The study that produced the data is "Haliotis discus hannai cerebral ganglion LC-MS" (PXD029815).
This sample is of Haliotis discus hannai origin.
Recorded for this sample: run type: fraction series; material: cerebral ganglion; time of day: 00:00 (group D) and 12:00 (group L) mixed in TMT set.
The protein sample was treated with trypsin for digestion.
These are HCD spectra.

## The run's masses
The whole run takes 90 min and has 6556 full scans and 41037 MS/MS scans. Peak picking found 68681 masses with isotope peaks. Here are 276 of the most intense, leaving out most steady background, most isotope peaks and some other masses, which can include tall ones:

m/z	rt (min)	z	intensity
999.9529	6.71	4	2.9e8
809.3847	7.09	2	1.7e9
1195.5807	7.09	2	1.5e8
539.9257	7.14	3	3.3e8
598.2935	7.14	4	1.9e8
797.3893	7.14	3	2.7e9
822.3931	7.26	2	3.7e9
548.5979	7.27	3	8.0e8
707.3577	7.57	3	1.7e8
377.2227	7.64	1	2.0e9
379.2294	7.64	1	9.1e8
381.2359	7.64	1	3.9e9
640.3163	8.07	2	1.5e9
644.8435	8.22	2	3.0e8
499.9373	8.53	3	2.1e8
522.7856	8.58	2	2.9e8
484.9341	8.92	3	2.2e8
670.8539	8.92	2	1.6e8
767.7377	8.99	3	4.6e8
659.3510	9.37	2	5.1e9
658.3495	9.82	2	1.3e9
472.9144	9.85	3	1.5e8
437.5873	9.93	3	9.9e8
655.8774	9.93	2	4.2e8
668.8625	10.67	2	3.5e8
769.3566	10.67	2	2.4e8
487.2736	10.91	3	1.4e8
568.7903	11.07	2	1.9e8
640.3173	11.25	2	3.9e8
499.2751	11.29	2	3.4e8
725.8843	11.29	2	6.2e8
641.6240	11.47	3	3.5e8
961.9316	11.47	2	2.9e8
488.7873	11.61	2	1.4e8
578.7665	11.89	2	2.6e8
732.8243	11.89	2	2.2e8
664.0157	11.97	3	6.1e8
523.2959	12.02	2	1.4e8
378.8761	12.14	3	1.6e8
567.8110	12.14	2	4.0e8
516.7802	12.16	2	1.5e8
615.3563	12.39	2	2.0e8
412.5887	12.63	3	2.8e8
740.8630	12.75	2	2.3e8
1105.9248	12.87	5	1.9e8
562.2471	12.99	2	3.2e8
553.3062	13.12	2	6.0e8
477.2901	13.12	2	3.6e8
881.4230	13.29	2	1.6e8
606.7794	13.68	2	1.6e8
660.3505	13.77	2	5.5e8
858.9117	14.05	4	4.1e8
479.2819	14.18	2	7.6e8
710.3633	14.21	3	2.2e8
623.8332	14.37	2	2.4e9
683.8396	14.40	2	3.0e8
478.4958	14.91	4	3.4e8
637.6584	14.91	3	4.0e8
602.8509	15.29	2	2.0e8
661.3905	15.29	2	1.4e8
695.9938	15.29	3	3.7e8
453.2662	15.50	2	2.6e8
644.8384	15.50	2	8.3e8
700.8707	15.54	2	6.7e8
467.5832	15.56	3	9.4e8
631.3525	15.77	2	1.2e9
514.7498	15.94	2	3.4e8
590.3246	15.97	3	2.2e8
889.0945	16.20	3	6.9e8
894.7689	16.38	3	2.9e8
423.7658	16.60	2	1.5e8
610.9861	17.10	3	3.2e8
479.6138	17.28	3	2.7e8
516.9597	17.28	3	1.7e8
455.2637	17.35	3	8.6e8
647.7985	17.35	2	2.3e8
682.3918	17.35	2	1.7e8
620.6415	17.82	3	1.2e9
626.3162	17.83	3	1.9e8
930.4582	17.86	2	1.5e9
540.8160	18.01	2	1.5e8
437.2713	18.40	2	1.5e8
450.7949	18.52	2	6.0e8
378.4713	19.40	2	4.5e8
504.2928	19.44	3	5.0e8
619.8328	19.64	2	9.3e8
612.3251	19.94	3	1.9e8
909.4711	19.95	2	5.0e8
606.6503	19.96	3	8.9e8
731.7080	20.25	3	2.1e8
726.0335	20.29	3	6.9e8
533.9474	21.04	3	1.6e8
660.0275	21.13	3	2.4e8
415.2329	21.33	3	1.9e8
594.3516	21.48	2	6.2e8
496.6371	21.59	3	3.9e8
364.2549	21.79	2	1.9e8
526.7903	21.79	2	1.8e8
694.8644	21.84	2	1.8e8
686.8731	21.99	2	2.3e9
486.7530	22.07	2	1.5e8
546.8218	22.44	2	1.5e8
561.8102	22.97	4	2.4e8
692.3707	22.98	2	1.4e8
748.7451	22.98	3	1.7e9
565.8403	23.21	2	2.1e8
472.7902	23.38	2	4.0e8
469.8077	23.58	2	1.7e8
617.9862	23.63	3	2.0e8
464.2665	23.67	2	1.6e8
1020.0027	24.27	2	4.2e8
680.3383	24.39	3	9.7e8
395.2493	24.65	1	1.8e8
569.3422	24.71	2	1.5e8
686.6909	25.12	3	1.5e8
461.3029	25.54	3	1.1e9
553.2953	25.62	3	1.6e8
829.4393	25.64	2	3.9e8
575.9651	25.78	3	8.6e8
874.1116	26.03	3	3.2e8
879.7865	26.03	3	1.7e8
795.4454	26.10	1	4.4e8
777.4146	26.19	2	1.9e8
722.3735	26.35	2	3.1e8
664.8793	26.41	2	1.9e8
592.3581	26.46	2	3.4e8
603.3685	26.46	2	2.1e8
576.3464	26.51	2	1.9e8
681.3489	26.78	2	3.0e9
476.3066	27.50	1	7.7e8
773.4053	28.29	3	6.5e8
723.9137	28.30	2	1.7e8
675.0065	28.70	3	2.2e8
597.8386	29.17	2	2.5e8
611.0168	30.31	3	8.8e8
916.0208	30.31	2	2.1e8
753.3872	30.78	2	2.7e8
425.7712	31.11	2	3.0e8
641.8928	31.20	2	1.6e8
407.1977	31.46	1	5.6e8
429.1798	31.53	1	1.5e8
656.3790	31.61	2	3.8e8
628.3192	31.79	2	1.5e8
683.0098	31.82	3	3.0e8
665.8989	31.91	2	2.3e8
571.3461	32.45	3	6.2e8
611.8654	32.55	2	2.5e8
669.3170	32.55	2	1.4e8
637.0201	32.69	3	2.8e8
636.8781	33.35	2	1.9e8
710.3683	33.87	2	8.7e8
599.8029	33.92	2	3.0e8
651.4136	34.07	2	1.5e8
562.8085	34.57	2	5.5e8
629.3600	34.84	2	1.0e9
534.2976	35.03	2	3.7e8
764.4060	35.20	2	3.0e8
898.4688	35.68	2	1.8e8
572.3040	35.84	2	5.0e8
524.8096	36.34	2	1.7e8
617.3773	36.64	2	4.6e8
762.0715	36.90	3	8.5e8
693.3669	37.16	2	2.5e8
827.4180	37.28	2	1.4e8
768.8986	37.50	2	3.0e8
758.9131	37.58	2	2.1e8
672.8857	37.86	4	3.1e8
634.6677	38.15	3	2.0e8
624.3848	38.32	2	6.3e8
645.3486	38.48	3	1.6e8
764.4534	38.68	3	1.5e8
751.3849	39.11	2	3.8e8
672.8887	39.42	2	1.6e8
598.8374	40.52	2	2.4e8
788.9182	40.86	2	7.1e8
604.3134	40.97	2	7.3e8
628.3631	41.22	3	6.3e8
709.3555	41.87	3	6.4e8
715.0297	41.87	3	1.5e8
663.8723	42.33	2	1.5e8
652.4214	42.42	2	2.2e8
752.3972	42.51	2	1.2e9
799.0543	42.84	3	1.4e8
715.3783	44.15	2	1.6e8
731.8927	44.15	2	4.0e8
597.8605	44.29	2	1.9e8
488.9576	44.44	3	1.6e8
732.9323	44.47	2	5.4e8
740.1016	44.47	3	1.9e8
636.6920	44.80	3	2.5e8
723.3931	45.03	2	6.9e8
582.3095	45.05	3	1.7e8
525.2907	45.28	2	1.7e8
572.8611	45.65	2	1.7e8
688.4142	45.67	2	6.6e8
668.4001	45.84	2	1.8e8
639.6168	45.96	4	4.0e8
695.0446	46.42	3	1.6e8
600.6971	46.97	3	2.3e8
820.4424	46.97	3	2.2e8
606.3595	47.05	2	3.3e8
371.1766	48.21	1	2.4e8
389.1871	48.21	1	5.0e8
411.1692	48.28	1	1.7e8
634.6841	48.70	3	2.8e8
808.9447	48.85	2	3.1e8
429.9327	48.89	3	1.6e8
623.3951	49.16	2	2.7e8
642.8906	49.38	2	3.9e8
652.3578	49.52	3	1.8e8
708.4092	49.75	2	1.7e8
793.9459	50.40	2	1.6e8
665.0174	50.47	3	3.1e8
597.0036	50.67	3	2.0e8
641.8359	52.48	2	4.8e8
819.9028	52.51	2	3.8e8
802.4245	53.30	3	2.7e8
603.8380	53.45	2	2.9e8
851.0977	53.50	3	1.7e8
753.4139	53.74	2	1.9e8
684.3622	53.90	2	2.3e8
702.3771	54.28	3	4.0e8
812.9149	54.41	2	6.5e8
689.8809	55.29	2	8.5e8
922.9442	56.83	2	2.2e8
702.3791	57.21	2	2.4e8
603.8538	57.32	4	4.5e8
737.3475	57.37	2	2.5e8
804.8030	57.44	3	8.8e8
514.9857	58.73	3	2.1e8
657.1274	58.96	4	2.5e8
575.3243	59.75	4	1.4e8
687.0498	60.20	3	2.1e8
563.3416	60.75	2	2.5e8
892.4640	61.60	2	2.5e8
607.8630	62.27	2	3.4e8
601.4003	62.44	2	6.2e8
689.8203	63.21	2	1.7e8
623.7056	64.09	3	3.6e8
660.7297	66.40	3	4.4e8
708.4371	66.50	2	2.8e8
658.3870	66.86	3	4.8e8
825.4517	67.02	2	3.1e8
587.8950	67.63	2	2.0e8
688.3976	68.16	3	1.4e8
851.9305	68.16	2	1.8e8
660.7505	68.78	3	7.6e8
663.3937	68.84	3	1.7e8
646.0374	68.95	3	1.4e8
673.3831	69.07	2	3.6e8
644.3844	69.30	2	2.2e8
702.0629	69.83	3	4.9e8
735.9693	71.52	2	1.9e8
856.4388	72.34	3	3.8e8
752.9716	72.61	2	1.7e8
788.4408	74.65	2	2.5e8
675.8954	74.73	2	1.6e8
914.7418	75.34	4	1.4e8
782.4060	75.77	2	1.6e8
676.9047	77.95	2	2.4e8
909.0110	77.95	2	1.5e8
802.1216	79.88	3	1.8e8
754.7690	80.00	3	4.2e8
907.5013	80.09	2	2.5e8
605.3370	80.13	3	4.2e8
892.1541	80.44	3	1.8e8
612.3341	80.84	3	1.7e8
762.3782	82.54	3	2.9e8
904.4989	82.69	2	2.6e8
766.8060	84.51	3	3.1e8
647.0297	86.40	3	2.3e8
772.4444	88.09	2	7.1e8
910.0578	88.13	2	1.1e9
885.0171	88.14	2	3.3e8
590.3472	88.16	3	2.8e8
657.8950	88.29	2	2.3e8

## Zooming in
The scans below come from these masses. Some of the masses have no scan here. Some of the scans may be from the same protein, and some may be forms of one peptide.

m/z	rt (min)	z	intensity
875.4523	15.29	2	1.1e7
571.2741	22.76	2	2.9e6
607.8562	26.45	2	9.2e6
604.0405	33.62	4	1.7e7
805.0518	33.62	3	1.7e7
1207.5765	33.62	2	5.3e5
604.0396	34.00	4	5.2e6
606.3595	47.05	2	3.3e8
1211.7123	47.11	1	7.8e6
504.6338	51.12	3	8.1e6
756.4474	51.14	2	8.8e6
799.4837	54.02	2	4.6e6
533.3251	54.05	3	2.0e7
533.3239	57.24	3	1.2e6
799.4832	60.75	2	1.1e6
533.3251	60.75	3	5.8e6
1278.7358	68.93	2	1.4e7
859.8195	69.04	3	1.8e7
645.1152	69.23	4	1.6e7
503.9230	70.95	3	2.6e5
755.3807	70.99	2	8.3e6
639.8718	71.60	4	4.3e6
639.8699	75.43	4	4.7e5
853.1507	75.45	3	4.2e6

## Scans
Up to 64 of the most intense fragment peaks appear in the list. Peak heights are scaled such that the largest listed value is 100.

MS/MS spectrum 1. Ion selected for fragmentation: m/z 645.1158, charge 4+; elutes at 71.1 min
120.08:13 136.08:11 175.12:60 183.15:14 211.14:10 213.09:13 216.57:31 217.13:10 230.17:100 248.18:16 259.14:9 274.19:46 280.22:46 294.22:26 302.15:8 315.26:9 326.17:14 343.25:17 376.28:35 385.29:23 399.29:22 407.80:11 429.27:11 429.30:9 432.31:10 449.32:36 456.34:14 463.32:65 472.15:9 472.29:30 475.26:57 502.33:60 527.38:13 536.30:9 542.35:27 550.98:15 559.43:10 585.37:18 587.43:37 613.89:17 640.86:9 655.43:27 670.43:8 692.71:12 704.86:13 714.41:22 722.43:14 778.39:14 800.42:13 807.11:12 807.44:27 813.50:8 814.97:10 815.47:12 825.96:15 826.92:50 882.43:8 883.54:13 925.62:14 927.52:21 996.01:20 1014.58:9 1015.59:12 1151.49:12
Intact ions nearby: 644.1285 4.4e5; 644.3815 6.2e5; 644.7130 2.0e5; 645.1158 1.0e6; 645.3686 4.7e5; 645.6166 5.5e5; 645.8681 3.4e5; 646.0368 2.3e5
Best candidate: [+229.1629]-K[+229.1629]PLQPFGLSSDVNPDIITR, carrying a sodium ion in place of a proton (+21.982 Da) at an undetermined site
How sure: 90%
From: Hemocyanin type 1 (A0A7R6RYX0, Haliotis discus)
Fragment annotation: cleaved tag 230.17, b4++ 463.32, y1+ 175.12, y4+ 502.33, y15++ 826.92, b1+ 587.43, b1++ 294.22, b3++ 399.29, y6+ 714.41, y8+ 927.52, y18++ 996.01, b6++ 585.37, b7++ 613.89, b11++ 825.96, y14++ 778.39, int PDI 326.17, b4+ 925.62, imm. F 120.08, y13++ 704.86, a1+ 559.43, prec-NH3++++ 640.86, y2-NH3+ 259.14, b8++ 670.43, y16-NH3++ 882.43, int PFG 302.15

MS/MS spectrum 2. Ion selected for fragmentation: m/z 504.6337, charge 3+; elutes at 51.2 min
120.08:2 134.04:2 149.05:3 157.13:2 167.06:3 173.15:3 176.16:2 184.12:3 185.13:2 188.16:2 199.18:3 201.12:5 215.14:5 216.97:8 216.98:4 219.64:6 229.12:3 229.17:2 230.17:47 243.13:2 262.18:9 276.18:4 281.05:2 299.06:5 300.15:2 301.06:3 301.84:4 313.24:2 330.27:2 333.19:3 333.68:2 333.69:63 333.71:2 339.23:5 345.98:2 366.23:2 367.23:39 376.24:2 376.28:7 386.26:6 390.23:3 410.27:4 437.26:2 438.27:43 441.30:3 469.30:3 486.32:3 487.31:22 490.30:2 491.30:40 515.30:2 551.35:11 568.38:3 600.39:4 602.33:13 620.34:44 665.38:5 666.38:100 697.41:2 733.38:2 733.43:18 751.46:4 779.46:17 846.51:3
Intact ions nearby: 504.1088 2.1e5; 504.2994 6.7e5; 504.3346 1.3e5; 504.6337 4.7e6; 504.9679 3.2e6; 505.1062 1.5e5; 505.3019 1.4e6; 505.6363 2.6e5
Best candidate: [+229.1629]-HALDLLEK[+229.1629]D
How sure: 99%
From: Hemocyanin type 1 (A0A7R6RYX0, Haliotis discus)
Fragment annotation: b4+ 666.38, b4++ 333.69, cleaved tag 230.17, y3+ 620.34, b2+ 438.27, y2+ 491.30, b1+ 367.23, int EK[+229.1629] 487.31, y4+ 733.43, b5+ 779.46, y3-H2O+ 602.33, b3+ 551.35, b2++ 219.64, a1+ 339.23, int LD-CO 201.12, int LE-CO 215.14, a2+ 410.27, b3++ 276.18, a5+ 751.46, int LEK[+229.1629] 600.39, int EK[+229.1629]-H2O 469.30, b1++ 184.12, b5++ 390.23, int LD 229.12, y5+ 846.51, y1+ 134.04, int LE 243.13, int AL-CO 157.13, int AL 185.13, int ALD 300.15

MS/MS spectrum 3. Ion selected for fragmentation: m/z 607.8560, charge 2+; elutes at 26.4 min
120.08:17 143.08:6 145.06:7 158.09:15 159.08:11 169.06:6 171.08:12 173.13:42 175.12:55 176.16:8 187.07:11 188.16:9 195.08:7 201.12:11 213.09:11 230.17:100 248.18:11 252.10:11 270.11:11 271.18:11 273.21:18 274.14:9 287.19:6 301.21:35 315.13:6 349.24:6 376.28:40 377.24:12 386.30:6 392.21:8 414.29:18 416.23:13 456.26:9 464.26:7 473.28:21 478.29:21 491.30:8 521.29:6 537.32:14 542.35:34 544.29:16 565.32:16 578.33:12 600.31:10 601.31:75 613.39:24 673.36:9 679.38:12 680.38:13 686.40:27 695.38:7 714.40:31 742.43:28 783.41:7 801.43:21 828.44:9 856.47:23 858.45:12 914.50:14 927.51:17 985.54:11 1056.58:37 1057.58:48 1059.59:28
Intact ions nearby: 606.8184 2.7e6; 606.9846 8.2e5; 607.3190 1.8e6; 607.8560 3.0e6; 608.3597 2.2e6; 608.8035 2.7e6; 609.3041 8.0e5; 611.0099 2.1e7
Best candidate: [+229.1629]-ALQAENALR
How sure: 99%
From: Hemocyanin type 1 (A0A7R6RYX0, Haliotis discus)
Fragment annotation: cleaved tag 230.17, y1+ 175.12, b1+ 301.21, b3+ 542.35, b5+ 742.43, b4+ 613.39, b6+ 856.47, y4+ 473.28, y7+ 801.43, b2+ 414.29, a1+ 273.21, b7+ 927.51, y1-NH3+ 158.09, y8+ 914.50, y2-NH3+ 271.18, y6+ 673.36, y4-NH3+ 456.26, y7-H2O++ 392.21, y7-H2O+ 783.41, a2+ 386.30, int AEN 315.13

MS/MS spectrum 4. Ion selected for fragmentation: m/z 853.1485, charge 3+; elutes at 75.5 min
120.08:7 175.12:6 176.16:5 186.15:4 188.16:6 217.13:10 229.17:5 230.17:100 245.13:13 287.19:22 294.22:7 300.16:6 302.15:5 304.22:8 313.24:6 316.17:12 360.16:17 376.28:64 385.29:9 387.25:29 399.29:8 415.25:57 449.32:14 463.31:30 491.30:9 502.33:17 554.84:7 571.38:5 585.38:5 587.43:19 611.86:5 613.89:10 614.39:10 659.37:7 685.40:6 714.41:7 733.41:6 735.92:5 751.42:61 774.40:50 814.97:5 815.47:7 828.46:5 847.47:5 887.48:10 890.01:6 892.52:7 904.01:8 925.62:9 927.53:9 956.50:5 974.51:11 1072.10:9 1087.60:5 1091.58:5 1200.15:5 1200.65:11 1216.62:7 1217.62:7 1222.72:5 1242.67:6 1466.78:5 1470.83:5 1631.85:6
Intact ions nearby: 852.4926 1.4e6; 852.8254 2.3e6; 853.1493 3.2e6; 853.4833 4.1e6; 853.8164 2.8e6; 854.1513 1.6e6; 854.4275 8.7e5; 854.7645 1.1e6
Best candidate: [+229.1629]-K[+229.1629]PLQPFGLSSDVN[+0.9840]PDIITR via the M+1 peak
How sure: 60%
From: Hemocyanin type 1 (A0A7R6RYX0, Haliotis discus), if the peptide is right
Fragment annotation: cleaved tag 230.17, b4++ 463.31, b1+ 587.43, y4+ 502.33, b7++ iso1 614.39, b7++ 613.89, b4+ 925.62, b3++ 399.29, imm. F 120.08, b1++ 294.22, b11++ iso1 815.47, y6+ 714.41, y1+ 175.12, b6++ 585.38, b11++ 814.97

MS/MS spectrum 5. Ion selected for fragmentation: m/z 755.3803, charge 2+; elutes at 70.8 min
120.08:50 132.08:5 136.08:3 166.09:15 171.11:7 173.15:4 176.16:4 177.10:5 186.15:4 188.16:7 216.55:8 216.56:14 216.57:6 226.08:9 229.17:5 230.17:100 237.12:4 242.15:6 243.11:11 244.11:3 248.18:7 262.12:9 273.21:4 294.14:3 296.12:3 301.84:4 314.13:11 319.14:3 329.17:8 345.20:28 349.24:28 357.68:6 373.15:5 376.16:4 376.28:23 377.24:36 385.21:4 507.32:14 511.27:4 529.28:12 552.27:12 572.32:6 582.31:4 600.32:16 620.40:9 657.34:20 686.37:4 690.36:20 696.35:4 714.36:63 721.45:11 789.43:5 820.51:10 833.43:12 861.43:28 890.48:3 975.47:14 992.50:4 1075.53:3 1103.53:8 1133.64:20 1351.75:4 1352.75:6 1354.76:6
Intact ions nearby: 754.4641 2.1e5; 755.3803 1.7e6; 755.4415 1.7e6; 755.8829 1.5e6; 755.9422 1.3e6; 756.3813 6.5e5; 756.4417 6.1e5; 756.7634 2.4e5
Best candidate: [+229.1629]-DPSAGGFNQLGAF
How sure: 99%
From: Hemocyanin type 1 (A0A7R6RYX0, Haliotis discus)
Fragment annotation: cleaved tag 230.17, b6+ 714.36, imm. F 120.08, b1+ 345.20, b7+ 861.43, b5+ 657.34, b4+ 600.32, y1+ 166.09, b8+ 975.47, b3+ 529.28, a7+ 833.43, int GGF 262.12, b9+ 1103.53, int LGA 242.15, a4+ 572.32, b6-H2O+ 696.35, y2+ 237.12, b4-H2O+ 582.31, a6+ 686.37, b3-H2O+ 511.27, int GGFN 376.16, int GFN 319.14, a9+ 1075.53, y3+ 294.14

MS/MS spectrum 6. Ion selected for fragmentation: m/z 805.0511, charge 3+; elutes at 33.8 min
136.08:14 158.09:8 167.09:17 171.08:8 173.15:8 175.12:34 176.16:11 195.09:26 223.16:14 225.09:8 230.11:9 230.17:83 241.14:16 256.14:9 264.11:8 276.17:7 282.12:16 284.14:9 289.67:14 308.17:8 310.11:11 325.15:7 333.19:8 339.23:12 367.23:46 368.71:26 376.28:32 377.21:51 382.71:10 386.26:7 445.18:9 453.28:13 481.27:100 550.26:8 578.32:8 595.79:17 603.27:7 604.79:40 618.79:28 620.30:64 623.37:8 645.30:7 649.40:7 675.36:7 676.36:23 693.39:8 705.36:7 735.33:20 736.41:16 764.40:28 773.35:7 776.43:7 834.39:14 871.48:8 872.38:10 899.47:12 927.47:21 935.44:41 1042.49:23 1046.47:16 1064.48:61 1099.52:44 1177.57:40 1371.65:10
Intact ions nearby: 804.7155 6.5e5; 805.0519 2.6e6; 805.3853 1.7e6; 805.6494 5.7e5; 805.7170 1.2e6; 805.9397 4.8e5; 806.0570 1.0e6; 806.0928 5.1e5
Best candidate: [+229.1629]-HNPWYN[+0.9840]GHIETVDQDTTR
How sure: 99%
From: Hemocyanin type 1 (A0A7R6RYX0, Haliotis discus)
Fragment annotation: b2+ 481.27, cleaved tag 230.17, y5+ 620.30, y9+ 1064.48, y3+ 377.21, b1+ 367.23, b7+ 1099.52, y8+ 935.44, y10+ 1177.57, y1+ 175.12, b4+ 764.40, b8++ 618.79, int GH 195.09, b6+ 1042.49, b5+ 927.47, y6+ 735.33, int GH-CO 167.09, a4+ 736.41, b2++ 241.14, y9-H2O+ 1046.47, b3++ 289.67, y7+ 834.39, imm. Y 136.08, a2+ 453.28, a1+ 339.23, a5+ 899.47, int N[+0.9840]GH 310.11, b4++ 382.71, y12+ 1371.65, int PW 284.14, int PW-CO 256.14, b3+ 578.32, int GHI 308.17, b7++ 550.26, y1-NH3+ 158.09, y5-NH3+ 603.27, y2+ 276.17

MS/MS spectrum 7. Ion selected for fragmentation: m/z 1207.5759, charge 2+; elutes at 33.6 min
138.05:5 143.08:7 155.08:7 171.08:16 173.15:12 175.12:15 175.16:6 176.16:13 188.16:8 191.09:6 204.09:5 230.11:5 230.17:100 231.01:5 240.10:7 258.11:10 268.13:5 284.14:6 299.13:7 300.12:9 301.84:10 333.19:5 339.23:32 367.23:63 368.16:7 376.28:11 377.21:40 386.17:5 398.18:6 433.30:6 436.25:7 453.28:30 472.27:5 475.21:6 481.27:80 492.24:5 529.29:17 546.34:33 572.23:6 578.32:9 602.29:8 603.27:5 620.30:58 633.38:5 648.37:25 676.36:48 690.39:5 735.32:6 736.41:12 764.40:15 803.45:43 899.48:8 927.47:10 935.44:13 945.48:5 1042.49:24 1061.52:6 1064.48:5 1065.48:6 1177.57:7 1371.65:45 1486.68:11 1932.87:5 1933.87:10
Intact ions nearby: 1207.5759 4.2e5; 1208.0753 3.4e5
Best candidate: [+229.1629]-HNPWYN[+0.9840]GHIETVDQDTTR via the M+1 peak
How sure: 90%
From: Hemocyanin type 1 (A0A7R6RYX0, Haliotis discus)
Fragment annotation: cleaved tag 230.17, b2+ 481.27, b1+ 367.23, y5+ 620.30, y12+ 1371.65, y3+ 377.21, a1+ 339.23, a2+ 453.28, b6+ 1042.49, y1+ 175.12, b4+ 764.40, y8+ 935.44, a4+ 736.41, y13+ 1486.68, b5+ 927.47, y16+ iso1 1933.87, b3+ 578.32, a5+ 899.48, y5-H2O+ 602.29, y10+ 1177.57, int NPW 398.18, y4-NH3+ 475.21, int PW 284.14, y6+ 735.32, y9+ iso1 1065.48, y9+ 1064.48, y16+ 1932.87, y5-NH3+ 603.27, y4+ 492.24

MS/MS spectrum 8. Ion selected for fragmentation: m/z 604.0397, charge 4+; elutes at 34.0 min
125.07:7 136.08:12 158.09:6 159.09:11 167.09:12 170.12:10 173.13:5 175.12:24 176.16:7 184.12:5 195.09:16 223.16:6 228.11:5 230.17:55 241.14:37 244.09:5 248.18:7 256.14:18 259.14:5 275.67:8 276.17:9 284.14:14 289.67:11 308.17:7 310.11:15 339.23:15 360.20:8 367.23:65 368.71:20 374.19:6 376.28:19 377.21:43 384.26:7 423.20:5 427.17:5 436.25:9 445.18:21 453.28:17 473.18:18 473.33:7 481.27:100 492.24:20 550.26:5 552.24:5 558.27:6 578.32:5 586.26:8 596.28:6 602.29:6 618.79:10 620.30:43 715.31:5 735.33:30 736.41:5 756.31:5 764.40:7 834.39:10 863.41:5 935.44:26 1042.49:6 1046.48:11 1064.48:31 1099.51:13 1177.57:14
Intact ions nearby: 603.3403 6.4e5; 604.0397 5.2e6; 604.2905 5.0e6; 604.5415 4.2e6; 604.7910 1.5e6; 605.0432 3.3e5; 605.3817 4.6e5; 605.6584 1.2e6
The same neutral mass as scan 6, at another charge and at about the same time. The peaks in common include that scan's y2+, y3+, y5+, y6+, y7+, y8+, y9+ and y10+.
Best candidate: [+229.1629]-HNPWYN[+0.9840]GHIETVDQDTTR
How sure: 95%
From: Hemocyanin type 1 (A0A7R6RYX0, Haliotis discus)
Fragment annotation: b2+ 481.27, b1+ 367.23, cleaved tag 230.17, y3+ 377.21, y5+ 620.30, b2++ 241.14, y9+ 1064.48, y6+ 735.33, y8+ 935.44, y1+ 175.12, y4+ 492.24, int YN[+0.9840]GH 473.18, int PW-CO 256.14, a2+ 453.28, int GH 195.09, a1+ 339.23, int N[+0.9840]GH 310.11, int PW 284.14, y10+ 1177.57, b7+ 1099.51, imm. Y 136.08, int GH-CO 167.09, b3++ 289.67, imm. W 159.09, y9-H2O+ 1046.48, y7+ 834.39, b8++ 618.79, y2+ 276.17, int GHI 308.17, b4+ 764.40, y1-NH3+ 158.09, b6+ 1042.49, y5-H2O+ 602.29, b4-NH3++ 374.19, int PWYN[+0.9840]GH 756.31, y2-NH3+ 259.14, b3+ 578.32, b7++ 550.26, b1++ 184.12, a4+ 736.41, int N[+0.9840]GHI 423.20, int DQ 244.09

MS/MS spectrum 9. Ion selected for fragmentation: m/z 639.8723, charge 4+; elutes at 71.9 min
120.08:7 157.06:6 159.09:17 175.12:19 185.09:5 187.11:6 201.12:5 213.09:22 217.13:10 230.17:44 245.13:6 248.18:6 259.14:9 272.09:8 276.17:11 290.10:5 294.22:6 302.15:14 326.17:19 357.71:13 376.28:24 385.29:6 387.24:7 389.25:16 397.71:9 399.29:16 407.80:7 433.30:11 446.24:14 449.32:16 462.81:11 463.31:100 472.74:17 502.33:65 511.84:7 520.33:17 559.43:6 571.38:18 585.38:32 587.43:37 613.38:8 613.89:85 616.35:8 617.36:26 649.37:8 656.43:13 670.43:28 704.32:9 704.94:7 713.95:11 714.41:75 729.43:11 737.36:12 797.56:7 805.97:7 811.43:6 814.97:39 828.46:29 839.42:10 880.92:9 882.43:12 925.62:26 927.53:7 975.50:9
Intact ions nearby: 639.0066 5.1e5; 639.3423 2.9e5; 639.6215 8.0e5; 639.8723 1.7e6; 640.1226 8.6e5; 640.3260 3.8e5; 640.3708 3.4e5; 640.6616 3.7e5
Best candidate: [+229.1629]-K[+229.1629]PLQPFGLSSDVNPDIITR via the M+1 peak
How sure: 99%
From: Hemocyanin type 1 (A0A7R6RYX0, Haliotis discus)
Fragment annotation: b4++ 463.31, b7++ 613.89, y6+ 714.41, y4+ 502.33, cleaved tag 230.17, b11++ 814.97, b1+ 587.43, b6++ 585.38, y7+ 828.46, b8++ 670.43, b4+ 925.62, y5+ 617.36, int PD 213.09, int PDI 326.17, y1+ 175.12, y3+ 389.25, b3++ 399.29, int PFG 302.15, y6++ 357.71, y2+ 276.17, b9++ 713.95, int PF-CO 217.13, y2-NH3+ 259.14, int SSD-H2O 272.09, b11-H2O++ 805.97, b3+ 797.56, b5++ 511.84, b9-H2O++ 704.94, imm. F 120.08, y8+ 927.53, a1+ 559.43, y7-NH3+ 811.43, int PF 245.13, b1++ 294.22, int PD-CO 185.09, int SSD 290.10, int LS 201.12

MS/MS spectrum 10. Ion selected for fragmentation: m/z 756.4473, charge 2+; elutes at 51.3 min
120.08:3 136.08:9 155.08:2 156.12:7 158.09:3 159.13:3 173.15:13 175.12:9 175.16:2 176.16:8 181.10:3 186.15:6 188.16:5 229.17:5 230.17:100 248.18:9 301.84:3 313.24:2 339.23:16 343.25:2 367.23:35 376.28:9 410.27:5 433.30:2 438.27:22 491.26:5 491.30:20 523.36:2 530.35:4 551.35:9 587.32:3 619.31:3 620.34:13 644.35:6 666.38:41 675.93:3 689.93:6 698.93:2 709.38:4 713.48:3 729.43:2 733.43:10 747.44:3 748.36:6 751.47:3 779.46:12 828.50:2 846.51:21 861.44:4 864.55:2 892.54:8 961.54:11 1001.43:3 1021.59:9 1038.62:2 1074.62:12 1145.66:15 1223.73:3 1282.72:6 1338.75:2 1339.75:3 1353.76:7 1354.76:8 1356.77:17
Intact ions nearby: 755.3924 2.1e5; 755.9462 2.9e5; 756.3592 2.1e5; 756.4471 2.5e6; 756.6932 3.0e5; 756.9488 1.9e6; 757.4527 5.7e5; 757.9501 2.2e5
Same neutral mass as scan 2, in a different charge state and at about the same time. The peaks in common include scan 2's b2+, b3+, b4+, b5+, y2+, y3+, y4+ and y5+.
Best candidate: [+229.1629]-HALDLLEK[+229.1629]D
How sure: 99%
From: Hemocyanin type 1 (A0A7R6RYX0, Haliotis discus)
Fragment annotation: cleaved tag 230.17, b4+ 666.38, b1+ 367.23, b2+ 438.27, y5+ 846.51, y2+ 491.30, a1+ 339.23, y8+ 1145.66, y3+ 620.34, b5+ 779.46, y7+ 1074.62, y6+ 961.54, y4+ 733.43, b3+ 551.35, b7+ 1021.59, b6+ 892.54, b8++ 689.93, a2+ 410.27, prec-H2O++ 747.44, a5+ 751.47, int LLEK[+229.1629] 713.48, a6+ 864.55, y5-H2O+ 828.50, a3+ 523.36

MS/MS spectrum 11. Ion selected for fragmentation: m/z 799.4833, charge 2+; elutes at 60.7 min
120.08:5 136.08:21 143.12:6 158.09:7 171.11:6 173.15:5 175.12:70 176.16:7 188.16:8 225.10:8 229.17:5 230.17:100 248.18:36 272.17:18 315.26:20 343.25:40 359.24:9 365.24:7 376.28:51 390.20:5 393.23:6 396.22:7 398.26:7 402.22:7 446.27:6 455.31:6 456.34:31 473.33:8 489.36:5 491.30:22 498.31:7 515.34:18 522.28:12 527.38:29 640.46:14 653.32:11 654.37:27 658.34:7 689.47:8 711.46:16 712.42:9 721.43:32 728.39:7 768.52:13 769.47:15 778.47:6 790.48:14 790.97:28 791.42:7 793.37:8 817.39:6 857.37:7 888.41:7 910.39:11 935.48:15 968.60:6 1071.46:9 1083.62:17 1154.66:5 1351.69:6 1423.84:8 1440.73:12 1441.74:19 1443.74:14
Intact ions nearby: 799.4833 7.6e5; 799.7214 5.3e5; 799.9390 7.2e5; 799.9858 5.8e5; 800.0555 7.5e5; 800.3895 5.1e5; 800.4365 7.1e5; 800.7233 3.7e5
Best candidate: [+229.1629]-LLALQAEN[+0.9840]ALRR
How sure: 99%
From: Hemocyanin type 1 (A0A7R6RYX0, Haliotis discus)
Fragment annotation: cleaved tag 230.17, y1+ 175.12, b1+ 343.25, b2+ 456.34, b3+ 527.38, prec-NH3++ 790.97, a1+ 315.26, y4+ 515.34, b8+ 1083.62, prec-H2O++ 790.48, b4+ 640.46, b5+ 768.52, b11++ 712.42, b11+ 1423.84, y1-NH3+ 158.09, y4-NH3+ 498.31, b7+ 968.60, b9+ 1154.66

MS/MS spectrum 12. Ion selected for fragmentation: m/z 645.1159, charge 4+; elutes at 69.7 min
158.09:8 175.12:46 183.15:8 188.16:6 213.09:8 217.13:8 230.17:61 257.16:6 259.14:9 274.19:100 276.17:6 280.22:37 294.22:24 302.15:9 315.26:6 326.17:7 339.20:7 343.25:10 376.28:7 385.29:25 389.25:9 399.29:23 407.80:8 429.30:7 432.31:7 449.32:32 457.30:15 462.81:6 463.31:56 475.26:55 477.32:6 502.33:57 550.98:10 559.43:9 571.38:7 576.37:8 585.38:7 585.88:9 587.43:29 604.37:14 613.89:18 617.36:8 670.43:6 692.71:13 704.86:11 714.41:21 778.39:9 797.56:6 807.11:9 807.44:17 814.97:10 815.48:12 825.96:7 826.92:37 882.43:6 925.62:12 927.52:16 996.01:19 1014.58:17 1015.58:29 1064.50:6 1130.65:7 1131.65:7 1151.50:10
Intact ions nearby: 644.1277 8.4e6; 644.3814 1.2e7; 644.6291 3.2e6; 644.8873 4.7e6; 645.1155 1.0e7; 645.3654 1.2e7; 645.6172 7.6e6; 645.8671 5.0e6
The same precursor as scan 1. The peaks in common include that scan's y1+, y4+, y6+, y8+, y13++, y14++, y15++ and y18++.
Best candidate: [+229.1629]-K[+229.1629]PLQPFGLSSDVNPDIITR with a sodium ion in place of a proton (+21.982 Da); the site is not settled
How sure: 90%
From: Hemocyanin type 1 (A0A7R6RYX0, Haliotis discus)
Fragment annotation: cleaved tag 230.17, y4+ 502.33, b4++ 463.31, y1+ 175.12, y15++ 826.92, b1+ 587.43, b1++ 294.22, b3++ 399.29, y6+ 714.41, y18++ 996.01, b7++ 613.89, y8+ 927.52, b4+ 925.62, y13++ 704.86, int PFG 302.15, y2-NH3+ 259.14, b6++ iso1 585.88, a1+ 559.43, y14++ 778.39, y3+ 389.25, b6-H2O++ 576.37, int PD 213.09, y5+ 617.36, y1-NH3+ 158.09, b11++ 825.96, int PLQ 339.20, b6++ 585.38, int PDI 326.17, y2+ 276.17, b3+ 797.56, y16-NH3++ 882.43, b8++ 670.43

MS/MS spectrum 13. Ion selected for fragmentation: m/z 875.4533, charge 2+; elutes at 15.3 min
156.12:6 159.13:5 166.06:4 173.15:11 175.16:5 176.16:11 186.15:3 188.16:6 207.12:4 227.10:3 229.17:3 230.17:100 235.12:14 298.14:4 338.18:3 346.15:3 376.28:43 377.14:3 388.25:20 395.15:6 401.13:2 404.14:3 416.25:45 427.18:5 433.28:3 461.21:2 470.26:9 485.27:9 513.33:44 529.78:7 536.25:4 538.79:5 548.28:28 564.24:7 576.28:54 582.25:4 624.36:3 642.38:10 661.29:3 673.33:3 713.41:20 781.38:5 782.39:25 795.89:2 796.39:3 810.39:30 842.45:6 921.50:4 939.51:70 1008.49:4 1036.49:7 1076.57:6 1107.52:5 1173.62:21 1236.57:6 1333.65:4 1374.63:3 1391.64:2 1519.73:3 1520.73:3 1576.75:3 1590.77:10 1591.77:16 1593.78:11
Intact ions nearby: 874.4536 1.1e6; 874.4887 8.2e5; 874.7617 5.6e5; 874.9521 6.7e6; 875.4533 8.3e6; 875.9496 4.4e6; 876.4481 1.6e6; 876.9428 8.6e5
Best candidate: [+229.1629]-WC[+57.0215]PHPEAEHK[+229.1629] via the M+1 peak
How sure: 99%
From: Hemocyanin type 1 (A0A7R6RYX0, Haliotis discus)
Fragment annotation: cleaved tag 230.17, y6+ 939.51, b2+ 576.28, b1+ 416.25, y2+ 513.33, y1+ 376.28, b4+ 810.39, a2+ 548.28, a4+ 782.39, y8+ 1173.62, y4+ 713.41, a1+ 388.25, int PH 235.12, y3+ 642.38, y6++ 470.26, y7-H2O++ 529.78, int PEAEH 564.24, b6+ 1036.49, b8+ 1236.57, y7+ 1076.57, int C[+57.0215]PH 395.15, y5+ 842.45, b7+ 1107.52, int PEAE 427.18, y7++ 538.79, y6-H2O+ 921.50, int PH-CO 207.12, int PEA 298.14, a6+ 1008.49, y9+ 1333.65, b3+ 673.33, int PE 227.10, int PHPEAE 661.29, y3-H2O+ 624.36, int PHPE 461.21

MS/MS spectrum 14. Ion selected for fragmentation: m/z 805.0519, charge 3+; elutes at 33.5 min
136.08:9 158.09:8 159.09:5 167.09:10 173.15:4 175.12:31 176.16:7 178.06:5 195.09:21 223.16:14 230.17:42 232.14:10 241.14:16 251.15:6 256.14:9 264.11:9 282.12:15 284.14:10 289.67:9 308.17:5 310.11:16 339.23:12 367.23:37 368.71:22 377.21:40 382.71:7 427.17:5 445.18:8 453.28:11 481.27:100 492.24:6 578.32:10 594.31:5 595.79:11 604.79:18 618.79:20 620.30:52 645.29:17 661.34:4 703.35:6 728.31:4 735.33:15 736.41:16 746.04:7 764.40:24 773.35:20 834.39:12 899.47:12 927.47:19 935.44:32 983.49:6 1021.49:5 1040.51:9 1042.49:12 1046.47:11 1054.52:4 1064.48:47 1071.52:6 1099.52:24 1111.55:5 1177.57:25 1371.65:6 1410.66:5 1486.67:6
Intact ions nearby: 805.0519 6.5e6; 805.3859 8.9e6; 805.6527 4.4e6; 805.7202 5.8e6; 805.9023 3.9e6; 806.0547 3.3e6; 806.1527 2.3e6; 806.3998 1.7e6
The same precursor as scan 6 and at about the same time. Shared peaks include scan 6's y3+, y5+, y6+, y7+, y8+, y9+, y10+ and y12+.
Best candidate: [+229.1629]-HNPWYN[+0.9840]GHIETVDQDTTR
How sure: 99%
From: Hemocyanin type 1 (A0A7R6RYX0, Haliotis discus)
Fragment annotation: b2+ 481.27, y5+ 620.30, y9+ 1064.48, cleaved tag 230.17, y3+ 377.21, b1+ 367.23, y8+ 935.44, y1+ 175.12, y10+ 1177.57, b4+ 764.40, b7+ 1099.52, int GH 195.09, b8++ 618.79, b5+ 927.47, a4+ 736.41, b2++ 241.14, int N[+0.9840]GH 310.11, y6+ 735.33, int HI-CO 223.16, a5+ 899.47, b6+ 1042.49, a1+ 339.23, y7+ 834.39, y9-H2O+ 1046.47, a2+ 453.28, int GH-CO 167.09, int PW 284.14, b3+ 578.32, b3++ 289.67, imm. Y 136.08, int PW-CO 256.14, y1-NH3+ 158.09, b4++ 382.71, y12+ 1371.65, int HI 251.15, y4+ 492.24, y13+ 1486.67, a7+ 1071.52, imm. W 159.09, int GHI 308.17

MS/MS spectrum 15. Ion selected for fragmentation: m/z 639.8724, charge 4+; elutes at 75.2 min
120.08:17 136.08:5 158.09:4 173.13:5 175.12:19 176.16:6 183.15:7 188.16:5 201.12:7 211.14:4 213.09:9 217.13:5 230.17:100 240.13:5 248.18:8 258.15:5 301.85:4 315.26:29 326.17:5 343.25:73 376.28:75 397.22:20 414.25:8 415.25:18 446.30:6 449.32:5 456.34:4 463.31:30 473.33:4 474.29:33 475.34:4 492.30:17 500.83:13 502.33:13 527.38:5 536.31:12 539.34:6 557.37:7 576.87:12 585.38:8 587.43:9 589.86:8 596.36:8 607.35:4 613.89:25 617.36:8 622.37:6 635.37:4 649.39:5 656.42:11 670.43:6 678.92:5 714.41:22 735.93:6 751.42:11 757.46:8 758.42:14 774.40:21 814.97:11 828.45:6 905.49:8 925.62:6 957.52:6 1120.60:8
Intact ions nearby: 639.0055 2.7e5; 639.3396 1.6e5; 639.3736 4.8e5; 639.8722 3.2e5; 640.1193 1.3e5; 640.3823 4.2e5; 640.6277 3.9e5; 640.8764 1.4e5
Best candidate: [+229.1629]-K[+229.1629]PLQPFGLSSDVNPDIITR via the M+1 peak
How sure: 99%
From: Hemocyanin type 1 (A0A7R6RYX0, Haliotis discus)
Fragment annotation: cleaved tag 230.17, b4++ 463.31, b7++ 613.89, y6+ 714.41, y1+ 175.12, imm. F 120.08, y4+ 502.33, b6-NH3++ 576.87, b11++ 814.97, b1+ 587.43, b6++ 585.38, b10++ 757.46, y5+ 617.36, b8++ 670.43, b4+ 925.62, y7+ 828.45, y2-H2O+ 258.15, int PDI 326.17, y1-NH3+ 158.09

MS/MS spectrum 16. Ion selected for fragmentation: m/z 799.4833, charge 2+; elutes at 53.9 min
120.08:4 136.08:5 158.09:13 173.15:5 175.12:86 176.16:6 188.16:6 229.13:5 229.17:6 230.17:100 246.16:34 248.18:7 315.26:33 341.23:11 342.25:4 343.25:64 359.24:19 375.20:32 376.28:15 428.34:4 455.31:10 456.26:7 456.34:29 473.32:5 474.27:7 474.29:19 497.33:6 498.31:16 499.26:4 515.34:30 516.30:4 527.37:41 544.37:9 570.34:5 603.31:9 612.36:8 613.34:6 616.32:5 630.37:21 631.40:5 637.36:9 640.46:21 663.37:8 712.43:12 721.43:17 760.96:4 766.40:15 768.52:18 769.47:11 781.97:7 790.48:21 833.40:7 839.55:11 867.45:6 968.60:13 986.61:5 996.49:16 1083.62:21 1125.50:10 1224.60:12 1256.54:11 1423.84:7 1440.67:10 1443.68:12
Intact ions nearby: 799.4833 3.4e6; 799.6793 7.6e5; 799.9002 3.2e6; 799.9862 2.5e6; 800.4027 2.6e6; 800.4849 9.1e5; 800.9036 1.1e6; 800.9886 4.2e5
Same precursor as scan 11, but 7 min earlier. Recurring here: scan 11's b4+, b5+, b7+, b8+, b11+, b11++, y1+ and y4+.
Best candidate: [+229.1629]-LLALQAEN[+0.9840]ALRR
How sure: 99%
From: Hemocyanin type 1 (A0A7R6RYX0, Haliotis discus)
Fragment annotation: cleaved tag 230.17, y1+ 175.12, b1+ 343.25, b3+ 527.37, a1+ 315.26, y4+ 515.34, b2+ 456.34, b8+ 1083.62, prec-H2O++ 790.48, b4+ 640.46, y5+ 630.37, b5+ 768.52, y4-NH3+ 498.31, b7+ 968.60, y1-NH3+ 158.09, b11++ 712.43, b6+ 839.55, int ALR 341.23, b11+ 1423.84, int N[+0.9840]ALR 456.26, y5-NH3+ 613.34, y4-H2O+ 497.33, a2+ 428.34

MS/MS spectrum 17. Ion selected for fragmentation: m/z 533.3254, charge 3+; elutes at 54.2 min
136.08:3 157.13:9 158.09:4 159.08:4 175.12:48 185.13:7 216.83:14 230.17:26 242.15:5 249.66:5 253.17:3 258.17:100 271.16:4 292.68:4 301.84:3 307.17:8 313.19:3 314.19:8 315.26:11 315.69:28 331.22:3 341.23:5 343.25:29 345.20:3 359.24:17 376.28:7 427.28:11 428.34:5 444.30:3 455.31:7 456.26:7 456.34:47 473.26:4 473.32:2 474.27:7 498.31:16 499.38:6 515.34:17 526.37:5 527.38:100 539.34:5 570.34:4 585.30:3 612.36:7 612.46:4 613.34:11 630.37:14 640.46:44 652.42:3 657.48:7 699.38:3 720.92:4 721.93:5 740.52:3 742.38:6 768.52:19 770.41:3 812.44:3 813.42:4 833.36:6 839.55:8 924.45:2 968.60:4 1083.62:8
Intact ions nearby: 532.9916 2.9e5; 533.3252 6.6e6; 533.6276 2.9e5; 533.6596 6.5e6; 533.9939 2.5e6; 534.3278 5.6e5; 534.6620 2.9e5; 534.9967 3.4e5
Same neutral mass as scan 11, at another charge, but 7 min earlier. Shared peaks include that scan's b2+, b3+, b4+, b5+, b7+, b8+, y1+ and y4+.
Best candidate: [+229.1629]-LLALQAEN[+0.9840]ALRR
How sure: 99%
From: Hemocyanin type 1 (A0A7R6RYX0, Haliotis discus)
Fragment annotation: b3+ 527.38, y4++ 258.17, y1+ 175.12, b2+ 456.34, b4+ 640.46, b1+ 343.25, y5++ 315.69, cleaved tag 230.17, b5+ 768.52, y4+ 515.34, y4-NH3+ 498.31, y5+ 630.37, y5-NH3+ 613.34, y3-NH3+ 427.28, a1+ 315.26, int LA-CO 157.13, y2-NH3+ 314.19, b6+ 839.55, y5-NH3++ 307.17, b8+ 1083.62, int LA 185.13, int N[+0.9840]ALR 456.26, a3+ 499.38, y6-NH3+ 742.38, a2+ 428.34, y4-NH3++ 249.66, int ALR 341.23, int LQ 242.15, b7+ 968.60, y7-NH3+ 813.42, a4+ 612.46, y1-NH3+ 158.09, y7-H2O+ 812.44, a5+ 740.52, y3+ 444.30, y2+ 331.22, int ALQ 313.19

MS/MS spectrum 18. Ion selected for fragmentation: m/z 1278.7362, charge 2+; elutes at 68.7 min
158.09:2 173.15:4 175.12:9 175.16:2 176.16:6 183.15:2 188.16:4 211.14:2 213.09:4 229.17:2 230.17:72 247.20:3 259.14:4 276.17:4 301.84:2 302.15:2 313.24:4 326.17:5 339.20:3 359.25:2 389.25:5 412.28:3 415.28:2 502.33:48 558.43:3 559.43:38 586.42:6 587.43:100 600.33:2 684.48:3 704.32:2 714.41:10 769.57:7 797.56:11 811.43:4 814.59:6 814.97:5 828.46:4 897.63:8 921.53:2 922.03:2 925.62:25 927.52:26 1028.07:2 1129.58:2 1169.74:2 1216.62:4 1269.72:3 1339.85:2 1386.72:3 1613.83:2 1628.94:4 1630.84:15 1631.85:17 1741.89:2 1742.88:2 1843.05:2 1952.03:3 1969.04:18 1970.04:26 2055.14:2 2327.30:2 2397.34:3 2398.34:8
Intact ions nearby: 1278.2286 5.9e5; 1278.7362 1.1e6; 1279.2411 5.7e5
Best candidate: [+229.1629]-K[+229.1629]PLQPFGLSSDVNPDIITR via the M+1 peak
How sure: 99%
From: Hemocyanin type 1 (A0A7R6RYX0, Haliotis discus)
Fragment annotation: b1+ 587.43, cleaved tag 230.17, y4+ 502.33, a1+ 559.43, y18+ iso1 1970.04, y8+ 927.52, b4+ 925.62, y18+ 1969.04, y15+ iso1 1631.85, y15+ 1630.84, b3+ 797.56, y6+ 714.41, y1+ 175.12, a4+ 897.63, a3+ 769.57, b11++ 814.97, int PDI 326.17, y3+ 389.25, b11+ 1628.94, int PD 213.09, y11+ 1216.62, y2-NH3+ 259.14, y7+ 828.46, y7-NH3+ 811.43, y2+ 276.17, y13+ 1386.72, b2+ 684.48, int PLQ 339.20, y18-NH3+ 1952.03, prec-NH3++ 1269.72, y16-NH3+ iso1 1742.88, b13++ iso1 922.03, int PL-CO 183.15, y16-NH3+ 1741.89, y1-NH3+ 158.09, b8+ 1339.85, int PFG 302.15, b6+ 1169.74, y5-NH3+ 600.33, int PL 211.14, y10+ 1129.58, b13++ 921.53

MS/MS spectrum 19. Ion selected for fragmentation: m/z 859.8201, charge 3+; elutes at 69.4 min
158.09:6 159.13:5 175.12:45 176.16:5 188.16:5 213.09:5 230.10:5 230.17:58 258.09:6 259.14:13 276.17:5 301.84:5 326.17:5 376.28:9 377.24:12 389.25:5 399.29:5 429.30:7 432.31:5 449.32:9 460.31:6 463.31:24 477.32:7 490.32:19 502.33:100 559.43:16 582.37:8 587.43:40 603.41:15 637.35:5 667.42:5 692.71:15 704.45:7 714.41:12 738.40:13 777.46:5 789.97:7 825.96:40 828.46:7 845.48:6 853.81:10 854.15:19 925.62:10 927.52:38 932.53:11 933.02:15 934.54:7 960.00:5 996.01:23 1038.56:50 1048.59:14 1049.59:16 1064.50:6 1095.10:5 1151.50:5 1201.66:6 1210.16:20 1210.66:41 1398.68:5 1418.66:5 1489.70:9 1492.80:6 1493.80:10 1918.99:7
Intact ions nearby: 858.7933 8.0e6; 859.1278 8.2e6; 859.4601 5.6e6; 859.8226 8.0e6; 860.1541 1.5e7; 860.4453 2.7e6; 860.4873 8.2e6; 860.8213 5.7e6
The same neutral mass as scan 12, at another charge and at about the same time. Shared peaks include that scan's b11++, y1+, y2+, y3+, y4+, y6+, y8+ and y18++.
Best candidate: [+229.1629]-K[+229.1629]PLQPFGLSSDVNPDIITR, carrying a sodium ion in place of a proton (+21.982 Da) at an undetermined site
How sure: 90%
From: Hemocyanin type 1 (A0A7R6RYX0, Haliotis discus)
Fragment annotation: y4+ 502.33, cleaved tag 230.17, b15++ 1038.56, y1+ 175.12, b11++ 825.96, b1+ 587.43, y8+ 927.52, b4++ 463.31, y18++ 996.01, prec-NH3+++ 854.15, a1+ 559.43, b13++ iso1 933.02, y2-NH3+ 259.14, y6+ 714.41, b13++ 932.53, prec-H2O+++ 853.81, b4+ 925.62, y7+ 828.46, y1-NH3+ 158.09, y2+ 276.17, b16++ 1095.10, y3+ 389.25, int PDI 326.17, int PD 213.09, b3++ 399.29

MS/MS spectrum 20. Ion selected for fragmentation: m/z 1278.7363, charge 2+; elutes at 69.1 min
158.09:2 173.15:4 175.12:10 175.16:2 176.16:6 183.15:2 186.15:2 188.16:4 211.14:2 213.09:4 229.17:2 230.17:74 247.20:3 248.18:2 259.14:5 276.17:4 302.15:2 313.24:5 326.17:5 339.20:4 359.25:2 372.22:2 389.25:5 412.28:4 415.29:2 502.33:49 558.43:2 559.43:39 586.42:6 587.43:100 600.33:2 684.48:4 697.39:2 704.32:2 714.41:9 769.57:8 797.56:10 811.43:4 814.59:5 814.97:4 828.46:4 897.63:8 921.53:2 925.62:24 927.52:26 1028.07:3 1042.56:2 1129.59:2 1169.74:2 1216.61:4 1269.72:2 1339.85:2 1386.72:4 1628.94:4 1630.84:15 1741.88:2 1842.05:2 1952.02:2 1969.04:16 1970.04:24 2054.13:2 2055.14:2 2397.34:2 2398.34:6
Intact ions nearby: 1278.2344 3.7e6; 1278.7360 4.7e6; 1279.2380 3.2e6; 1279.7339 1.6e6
Best candidate: [+229.1629]-K[+229.1629]PLQPFGLSSDVNPDIITR via the M+1 peak
How sure: 99%
From: Hemocyanin type 1 (A0A7R6RYX0, Haliotis discus)
Fragment annotation: b1+ 587.43, cleaved tag 230.17, y4+ 502.33, a1+ 559.43, y8+ 927.52, y18+ iso1 1970.04, b4+ 925.62, y18+ 1969.04, y15+ 1630.84, y1+ 175.12, b3+ 797.56, y6+ 714.41, a3+ 769.57, a4+ 897.63, int PDI 326.17, y3+ 389.25, y2-NH3+ 259.14, b11++ 814.97, y7+ 828.46, b11+ 1628.94, int PD 213.09, y2+ 276.17, y11+ 1216.61, y13+ 1386.72, b2+ 684.48, int PLQ 339.20, y7-NH3+ 811.43, b13++ 921.53, int PL-CO 183.15, prec-NH3++ 1269.72, b15+ iso1 2055.14, y16-NH3+ 1741.88, int PL 211.14, y6-NH3+ 697.39, y10+ 1129.59, y18-NH3+ 1952.02, y9+ 1042.56, int PFG 302.15, y1-NH3+ 158.09, b6+ 1169.74, b13+ 1842.05, b8+ 1339.85, y5-NH3+ 600.33, y3-NH3+ 372.22, b15+ 2054.13

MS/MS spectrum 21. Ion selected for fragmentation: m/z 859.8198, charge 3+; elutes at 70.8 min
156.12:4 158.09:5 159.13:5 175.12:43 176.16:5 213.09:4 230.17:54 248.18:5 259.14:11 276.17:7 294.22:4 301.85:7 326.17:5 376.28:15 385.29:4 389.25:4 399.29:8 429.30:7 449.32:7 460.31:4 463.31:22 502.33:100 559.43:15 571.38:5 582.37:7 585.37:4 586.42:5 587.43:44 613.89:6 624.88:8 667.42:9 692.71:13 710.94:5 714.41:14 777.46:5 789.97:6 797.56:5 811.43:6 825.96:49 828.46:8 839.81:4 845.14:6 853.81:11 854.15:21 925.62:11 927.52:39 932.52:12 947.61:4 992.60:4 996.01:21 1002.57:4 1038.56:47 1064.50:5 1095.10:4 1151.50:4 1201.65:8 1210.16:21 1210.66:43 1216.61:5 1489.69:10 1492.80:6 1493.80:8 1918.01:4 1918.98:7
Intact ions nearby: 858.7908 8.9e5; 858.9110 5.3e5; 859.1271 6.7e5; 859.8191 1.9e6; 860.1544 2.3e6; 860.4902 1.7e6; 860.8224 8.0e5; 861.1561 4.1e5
The same precursor as scan 19. Recurring here: scan 19's y1+, y2+, y3+, y4+, y6+, y7+, y8+ and y18++.
Best candidate: [+229.1629]-K[+229.1629]PLQPFGLSSDVNPDIITR and a sodium ion in place of a proton (+21.982 Da), position not fixed by the fragments
How sure: 90%
From: Hemocyanin type 1 (A0A7R6RYX0, Haliotis discus)
Fragment annotation: y4+ 502.33, cleaved tag 230.17, b11++ 825.96, b15++ 1038.56, b1+ 587.43, y1+ 175.12, y8+ 927.52, b4++ 463.31, prec-NH3+++ 854.15, y18++ 996.01, a1+ 559.43, y6+ 714.41, b13++ 932.52, prec-H2O+++ 853.81, y2-NH3+ 259.14, b4+ 925.62, b3++ 399.29, y7+ 828.46, y2+ 276.17, b7++ 613.89, y7-NH3+ 811.43, y1-NH3+ 158.09, b3+ 797.56, int PDI 326.17, b16++ 1095.10, b6++ 585.37, y3+ 389.25, b1++ 294.22, int PD 213.09

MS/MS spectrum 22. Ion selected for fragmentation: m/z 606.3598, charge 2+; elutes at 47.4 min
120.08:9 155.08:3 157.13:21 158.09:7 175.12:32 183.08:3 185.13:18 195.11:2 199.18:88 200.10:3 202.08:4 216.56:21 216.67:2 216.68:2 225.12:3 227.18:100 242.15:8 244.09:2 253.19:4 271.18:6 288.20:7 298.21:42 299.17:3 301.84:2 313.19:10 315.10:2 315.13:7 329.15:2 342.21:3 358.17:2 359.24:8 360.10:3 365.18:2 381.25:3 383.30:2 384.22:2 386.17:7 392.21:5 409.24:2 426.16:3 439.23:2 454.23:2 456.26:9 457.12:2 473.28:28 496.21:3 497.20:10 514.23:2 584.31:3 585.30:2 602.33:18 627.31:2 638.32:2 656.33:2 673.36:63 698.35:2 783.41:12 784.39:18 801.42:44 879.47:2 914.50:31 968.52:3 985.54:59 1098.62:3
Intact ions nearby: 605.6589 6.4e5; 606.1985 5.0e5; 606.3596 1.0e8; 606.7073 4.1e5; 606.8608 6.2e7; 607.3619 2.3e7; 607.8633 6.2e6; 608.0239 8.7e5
Compared with scan 3, the neutral mass is about 2.99 Da lighter. The peaks in common include scan 3's y1+, y4+, y6+, y7+ and y8+. Moved by the same mass: that scan's b1+ to 298.21 (b3+ here).
Best candidate: LLALQAENALR
How sure: 99%
From: Hemocyanin type 1 (A0A7R6RYX0, Haliotis discus)
Fragment annotation: b2+ 227.18, a2+ 199.18, y6+ 673.36, y9+ 985.54, y7+ 801.42, b3+ 298.21, y1+ 175.12, y8+ 914.50, y4+ 473.28, int LA-CO 157.13, y5+ 602.33, int LA 185.13, y7-NH3+ 784.39, y7-H2O+ 783.41, int ALQ 313.19, y4-NH3+ 456.26, int LQ 242.15, y3+ 359.24, y1-NH3+ 158.09, y2+ 288.20, int AENA 386.17, int AEN 315.13, y2-NH3+ 271.18, y7-H2O++ 392.21, y5-H2O+ 584.31, y9-NH3+ 968.52, int QA 200.10, y10+ 1098.62, int NAL 299.17, y3-NH3+ 342.21, int QAE 329.15, y5-NH3+ 585.30, int ALQA 384.22, int EN 244.09, y6-NH3+ 656.33

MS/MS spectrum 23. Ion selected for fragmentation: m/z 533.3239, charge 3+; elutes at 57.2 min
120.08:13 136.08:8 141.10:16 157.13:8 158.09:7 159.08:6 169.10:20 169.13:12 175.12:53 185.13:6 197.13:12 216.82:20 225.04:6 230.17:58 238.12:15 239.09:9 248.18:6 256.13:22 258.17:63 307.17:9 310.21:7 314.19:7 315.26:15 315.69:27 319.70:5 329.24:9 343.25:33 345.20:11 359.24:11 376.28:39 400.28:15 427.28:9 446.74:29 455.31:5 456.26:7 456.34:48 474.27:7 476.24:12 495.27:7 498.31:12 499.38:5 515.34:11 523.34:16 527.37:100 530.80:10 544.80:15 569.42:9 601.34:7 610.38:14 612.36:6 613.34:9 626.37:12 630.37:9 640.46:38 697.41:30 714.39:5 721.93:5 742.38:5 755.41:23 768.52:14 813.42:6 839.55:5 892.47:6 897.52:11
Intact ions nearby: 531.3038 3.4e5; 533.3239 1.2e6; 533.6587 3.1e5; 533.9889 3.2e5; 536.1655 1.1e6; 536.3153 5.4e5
The same neutral mass as scan 11, at another charge, but 3 min earlier. Shared peaks include scan 11's b1+, b2+, b3+, b4+, b5+, y1+ and y4+.
Best candidate: [+229.1629]-LLALQAEN[+0.9840]ALRR
How sure: 99%
From: Hemocyanin type 1 (A0A7R6RYX0, Haliotis discus)
Fragment annotation: b3+ 527.37, y4++ 258.17, cleaved tag 230.17, y1+ 175.12, b2+ 456.34, b4+ 640.46, b1+ 343.25, y5++ 315.69, a1+ 315.26, b5+ 768.52, y4-NH3+ 498.31, y4+ 515.34, y5-NH3++ 307.17, y3-NH3+ 427.28, y5-NH3+ 613.34, y5+ 630.37, int LA-CO 157.13, y1-NH3+ 158.09, int N[+0.9840]ALR 456.26, y2-NH3+ 314.19, y7-NH3+ 813.42, int LA 185.13, y6-NH3+ 742.38, a3+ 499.38, b6+ 839.55

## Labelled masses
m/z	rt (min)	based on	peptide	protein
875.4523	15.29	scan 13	[+229.1629]-WC[+57.0215]PHPEAEHK[+229.1629] via the M+1 peak	Hemocyanin type 1 (A0A7R6RYX0)
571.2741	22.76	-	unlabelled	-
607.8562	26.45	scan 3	[+229.1629]-ALQAENALR	Hemocyanin type 1 (A0A7R6RYX0)
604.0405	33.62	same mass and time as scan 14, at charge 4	[+229.1629]-HNPWYN[+0.9840]GHIETVDQDTTR	Hemocyanin type 1 (A0A7R6RYX0)
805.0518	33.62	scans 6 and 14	[+229.1629]-HNPWYN[+0.9840]GHIETVDQDTTR	Hemocyanin type 1 (A0A7R6RYX0)
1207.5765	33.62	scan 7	[+229.1629]-HNPWYN[+0.9840]GHIETVDQDTTR via the M+1 peak	Hemocyanin type 1 (A0A7R6RYX0)
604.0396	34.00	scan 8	[+229.1629]-HNPWYN[+0.9840]GHIETVDQDTTR	Hemocyanin type 1 (A0A7R6RYX0)
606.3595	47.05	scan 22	LLALQAENALR	Hemocyanin type 1 (A0A7R6RYX0)
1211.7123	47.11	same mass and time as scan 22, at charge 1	LLALQAENALR	Hemocyanin type 1 (A0A7R6RYX0)
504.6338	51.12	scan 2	[+229.1629]-HALDLLEK[+229.1629]D	Hemocyanin type 1 (A0A7R6RYX0)
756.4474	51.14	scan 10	[+229.1629]-HALDLLEK[+229.1629]D	Hemocyanin type 1 (A0A7R6RYX0)
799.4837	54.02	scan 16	[+229.1629]-LLALQAEN[+0.9840]ALRR	Hemocyanin type 1 (A0A7R6RYX0)
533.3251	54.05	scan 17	[+229.1629]-LLALQAEN[+0.9840]ALRR	Hemocyanin type 1 (A0A7R6RYX0)
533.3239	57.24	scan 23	[+229.1629]-LLALQAEN[+0.9840]ALRR	Hemocyanin type 1 (A0A7R6RYX0)
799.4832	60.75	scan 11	[+229.1629]-LLALQAEN[+0.9840]ALRR	Hemocyanin type 1 (A0A7R6RYX0)
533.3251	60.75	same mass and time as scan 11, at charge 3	[+229.1629]-LLALQAEN[+0.9840]ALRR	Hemocyanin type 1 (A0A7R6RYX0)
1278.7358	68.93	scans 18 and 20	[+229.1629]-K[+229.1629]PLQPFGLSSDVNPDIITR via the M+1 peak	Hemocyanin type 1 (A0A7R6RYX0)
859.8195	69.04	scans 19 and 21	[+229.1629]-K[+229.1629]PLQPFGLSSDVNPDIITR plus a sodium ion in place of a proton (+21.982 Da), site not determined	Hemocyanin type 1 (A0A7R6RYX0)
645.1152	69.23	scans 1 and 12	[+229.1629]-K[+229.1629]PLQPFGLSSDVNPDIITR + a sodium ion in place of a proton (+21.982 Da) (site open)	Hemocyanin type 1 (A0A7R6RYX0)
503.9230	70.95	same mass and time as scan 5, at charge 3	[+229.1629]-DPSAGGFNQLGAF	Hemocyanin type 1 (A0A7R6RYX0)
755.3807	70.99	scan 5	[+229.1629]-DPSAGGFNQLGAF	Hemocyanin type 1 (A0A7R6RYX0)
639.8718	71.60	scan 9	[+229.1629]-K[+229.1629]PLQPFGLSSDVNPDIITR via the M+1 peak	Hemocyanin type 1 (A0A7R6RYX0)
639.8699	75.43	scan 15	[+229.1629]-K[+229.1629]PLQPFGLSSDVNPDIITR via the M+1 peak	Hemocyanin type 1 (A0A7R6RYX0)
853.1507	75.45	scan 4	[+229.1629]-K[+229.1629]PLQPFGLSSDVN[+0.9840]PDIITR via the M+1 peak (uncertain)	Hemocyanin type 1 (A0A7R6RYX0), if the peptide is right

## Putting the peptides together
- Scans 1, 2, 3, 5, 6, 7, 8, 9, 10, 11, 12, 13, 14, 15, 16, 17, 18, 19, 20, 21, 22 and 23: 8 peptides of Hemocyanin type 1 (A0A7R6RYX0, Haliotis discus). These scans cover residues 872-892, 898-907, 924-935, 973-990 and 1096-1114 of its 3420 residues. Scan 4 may belong here too.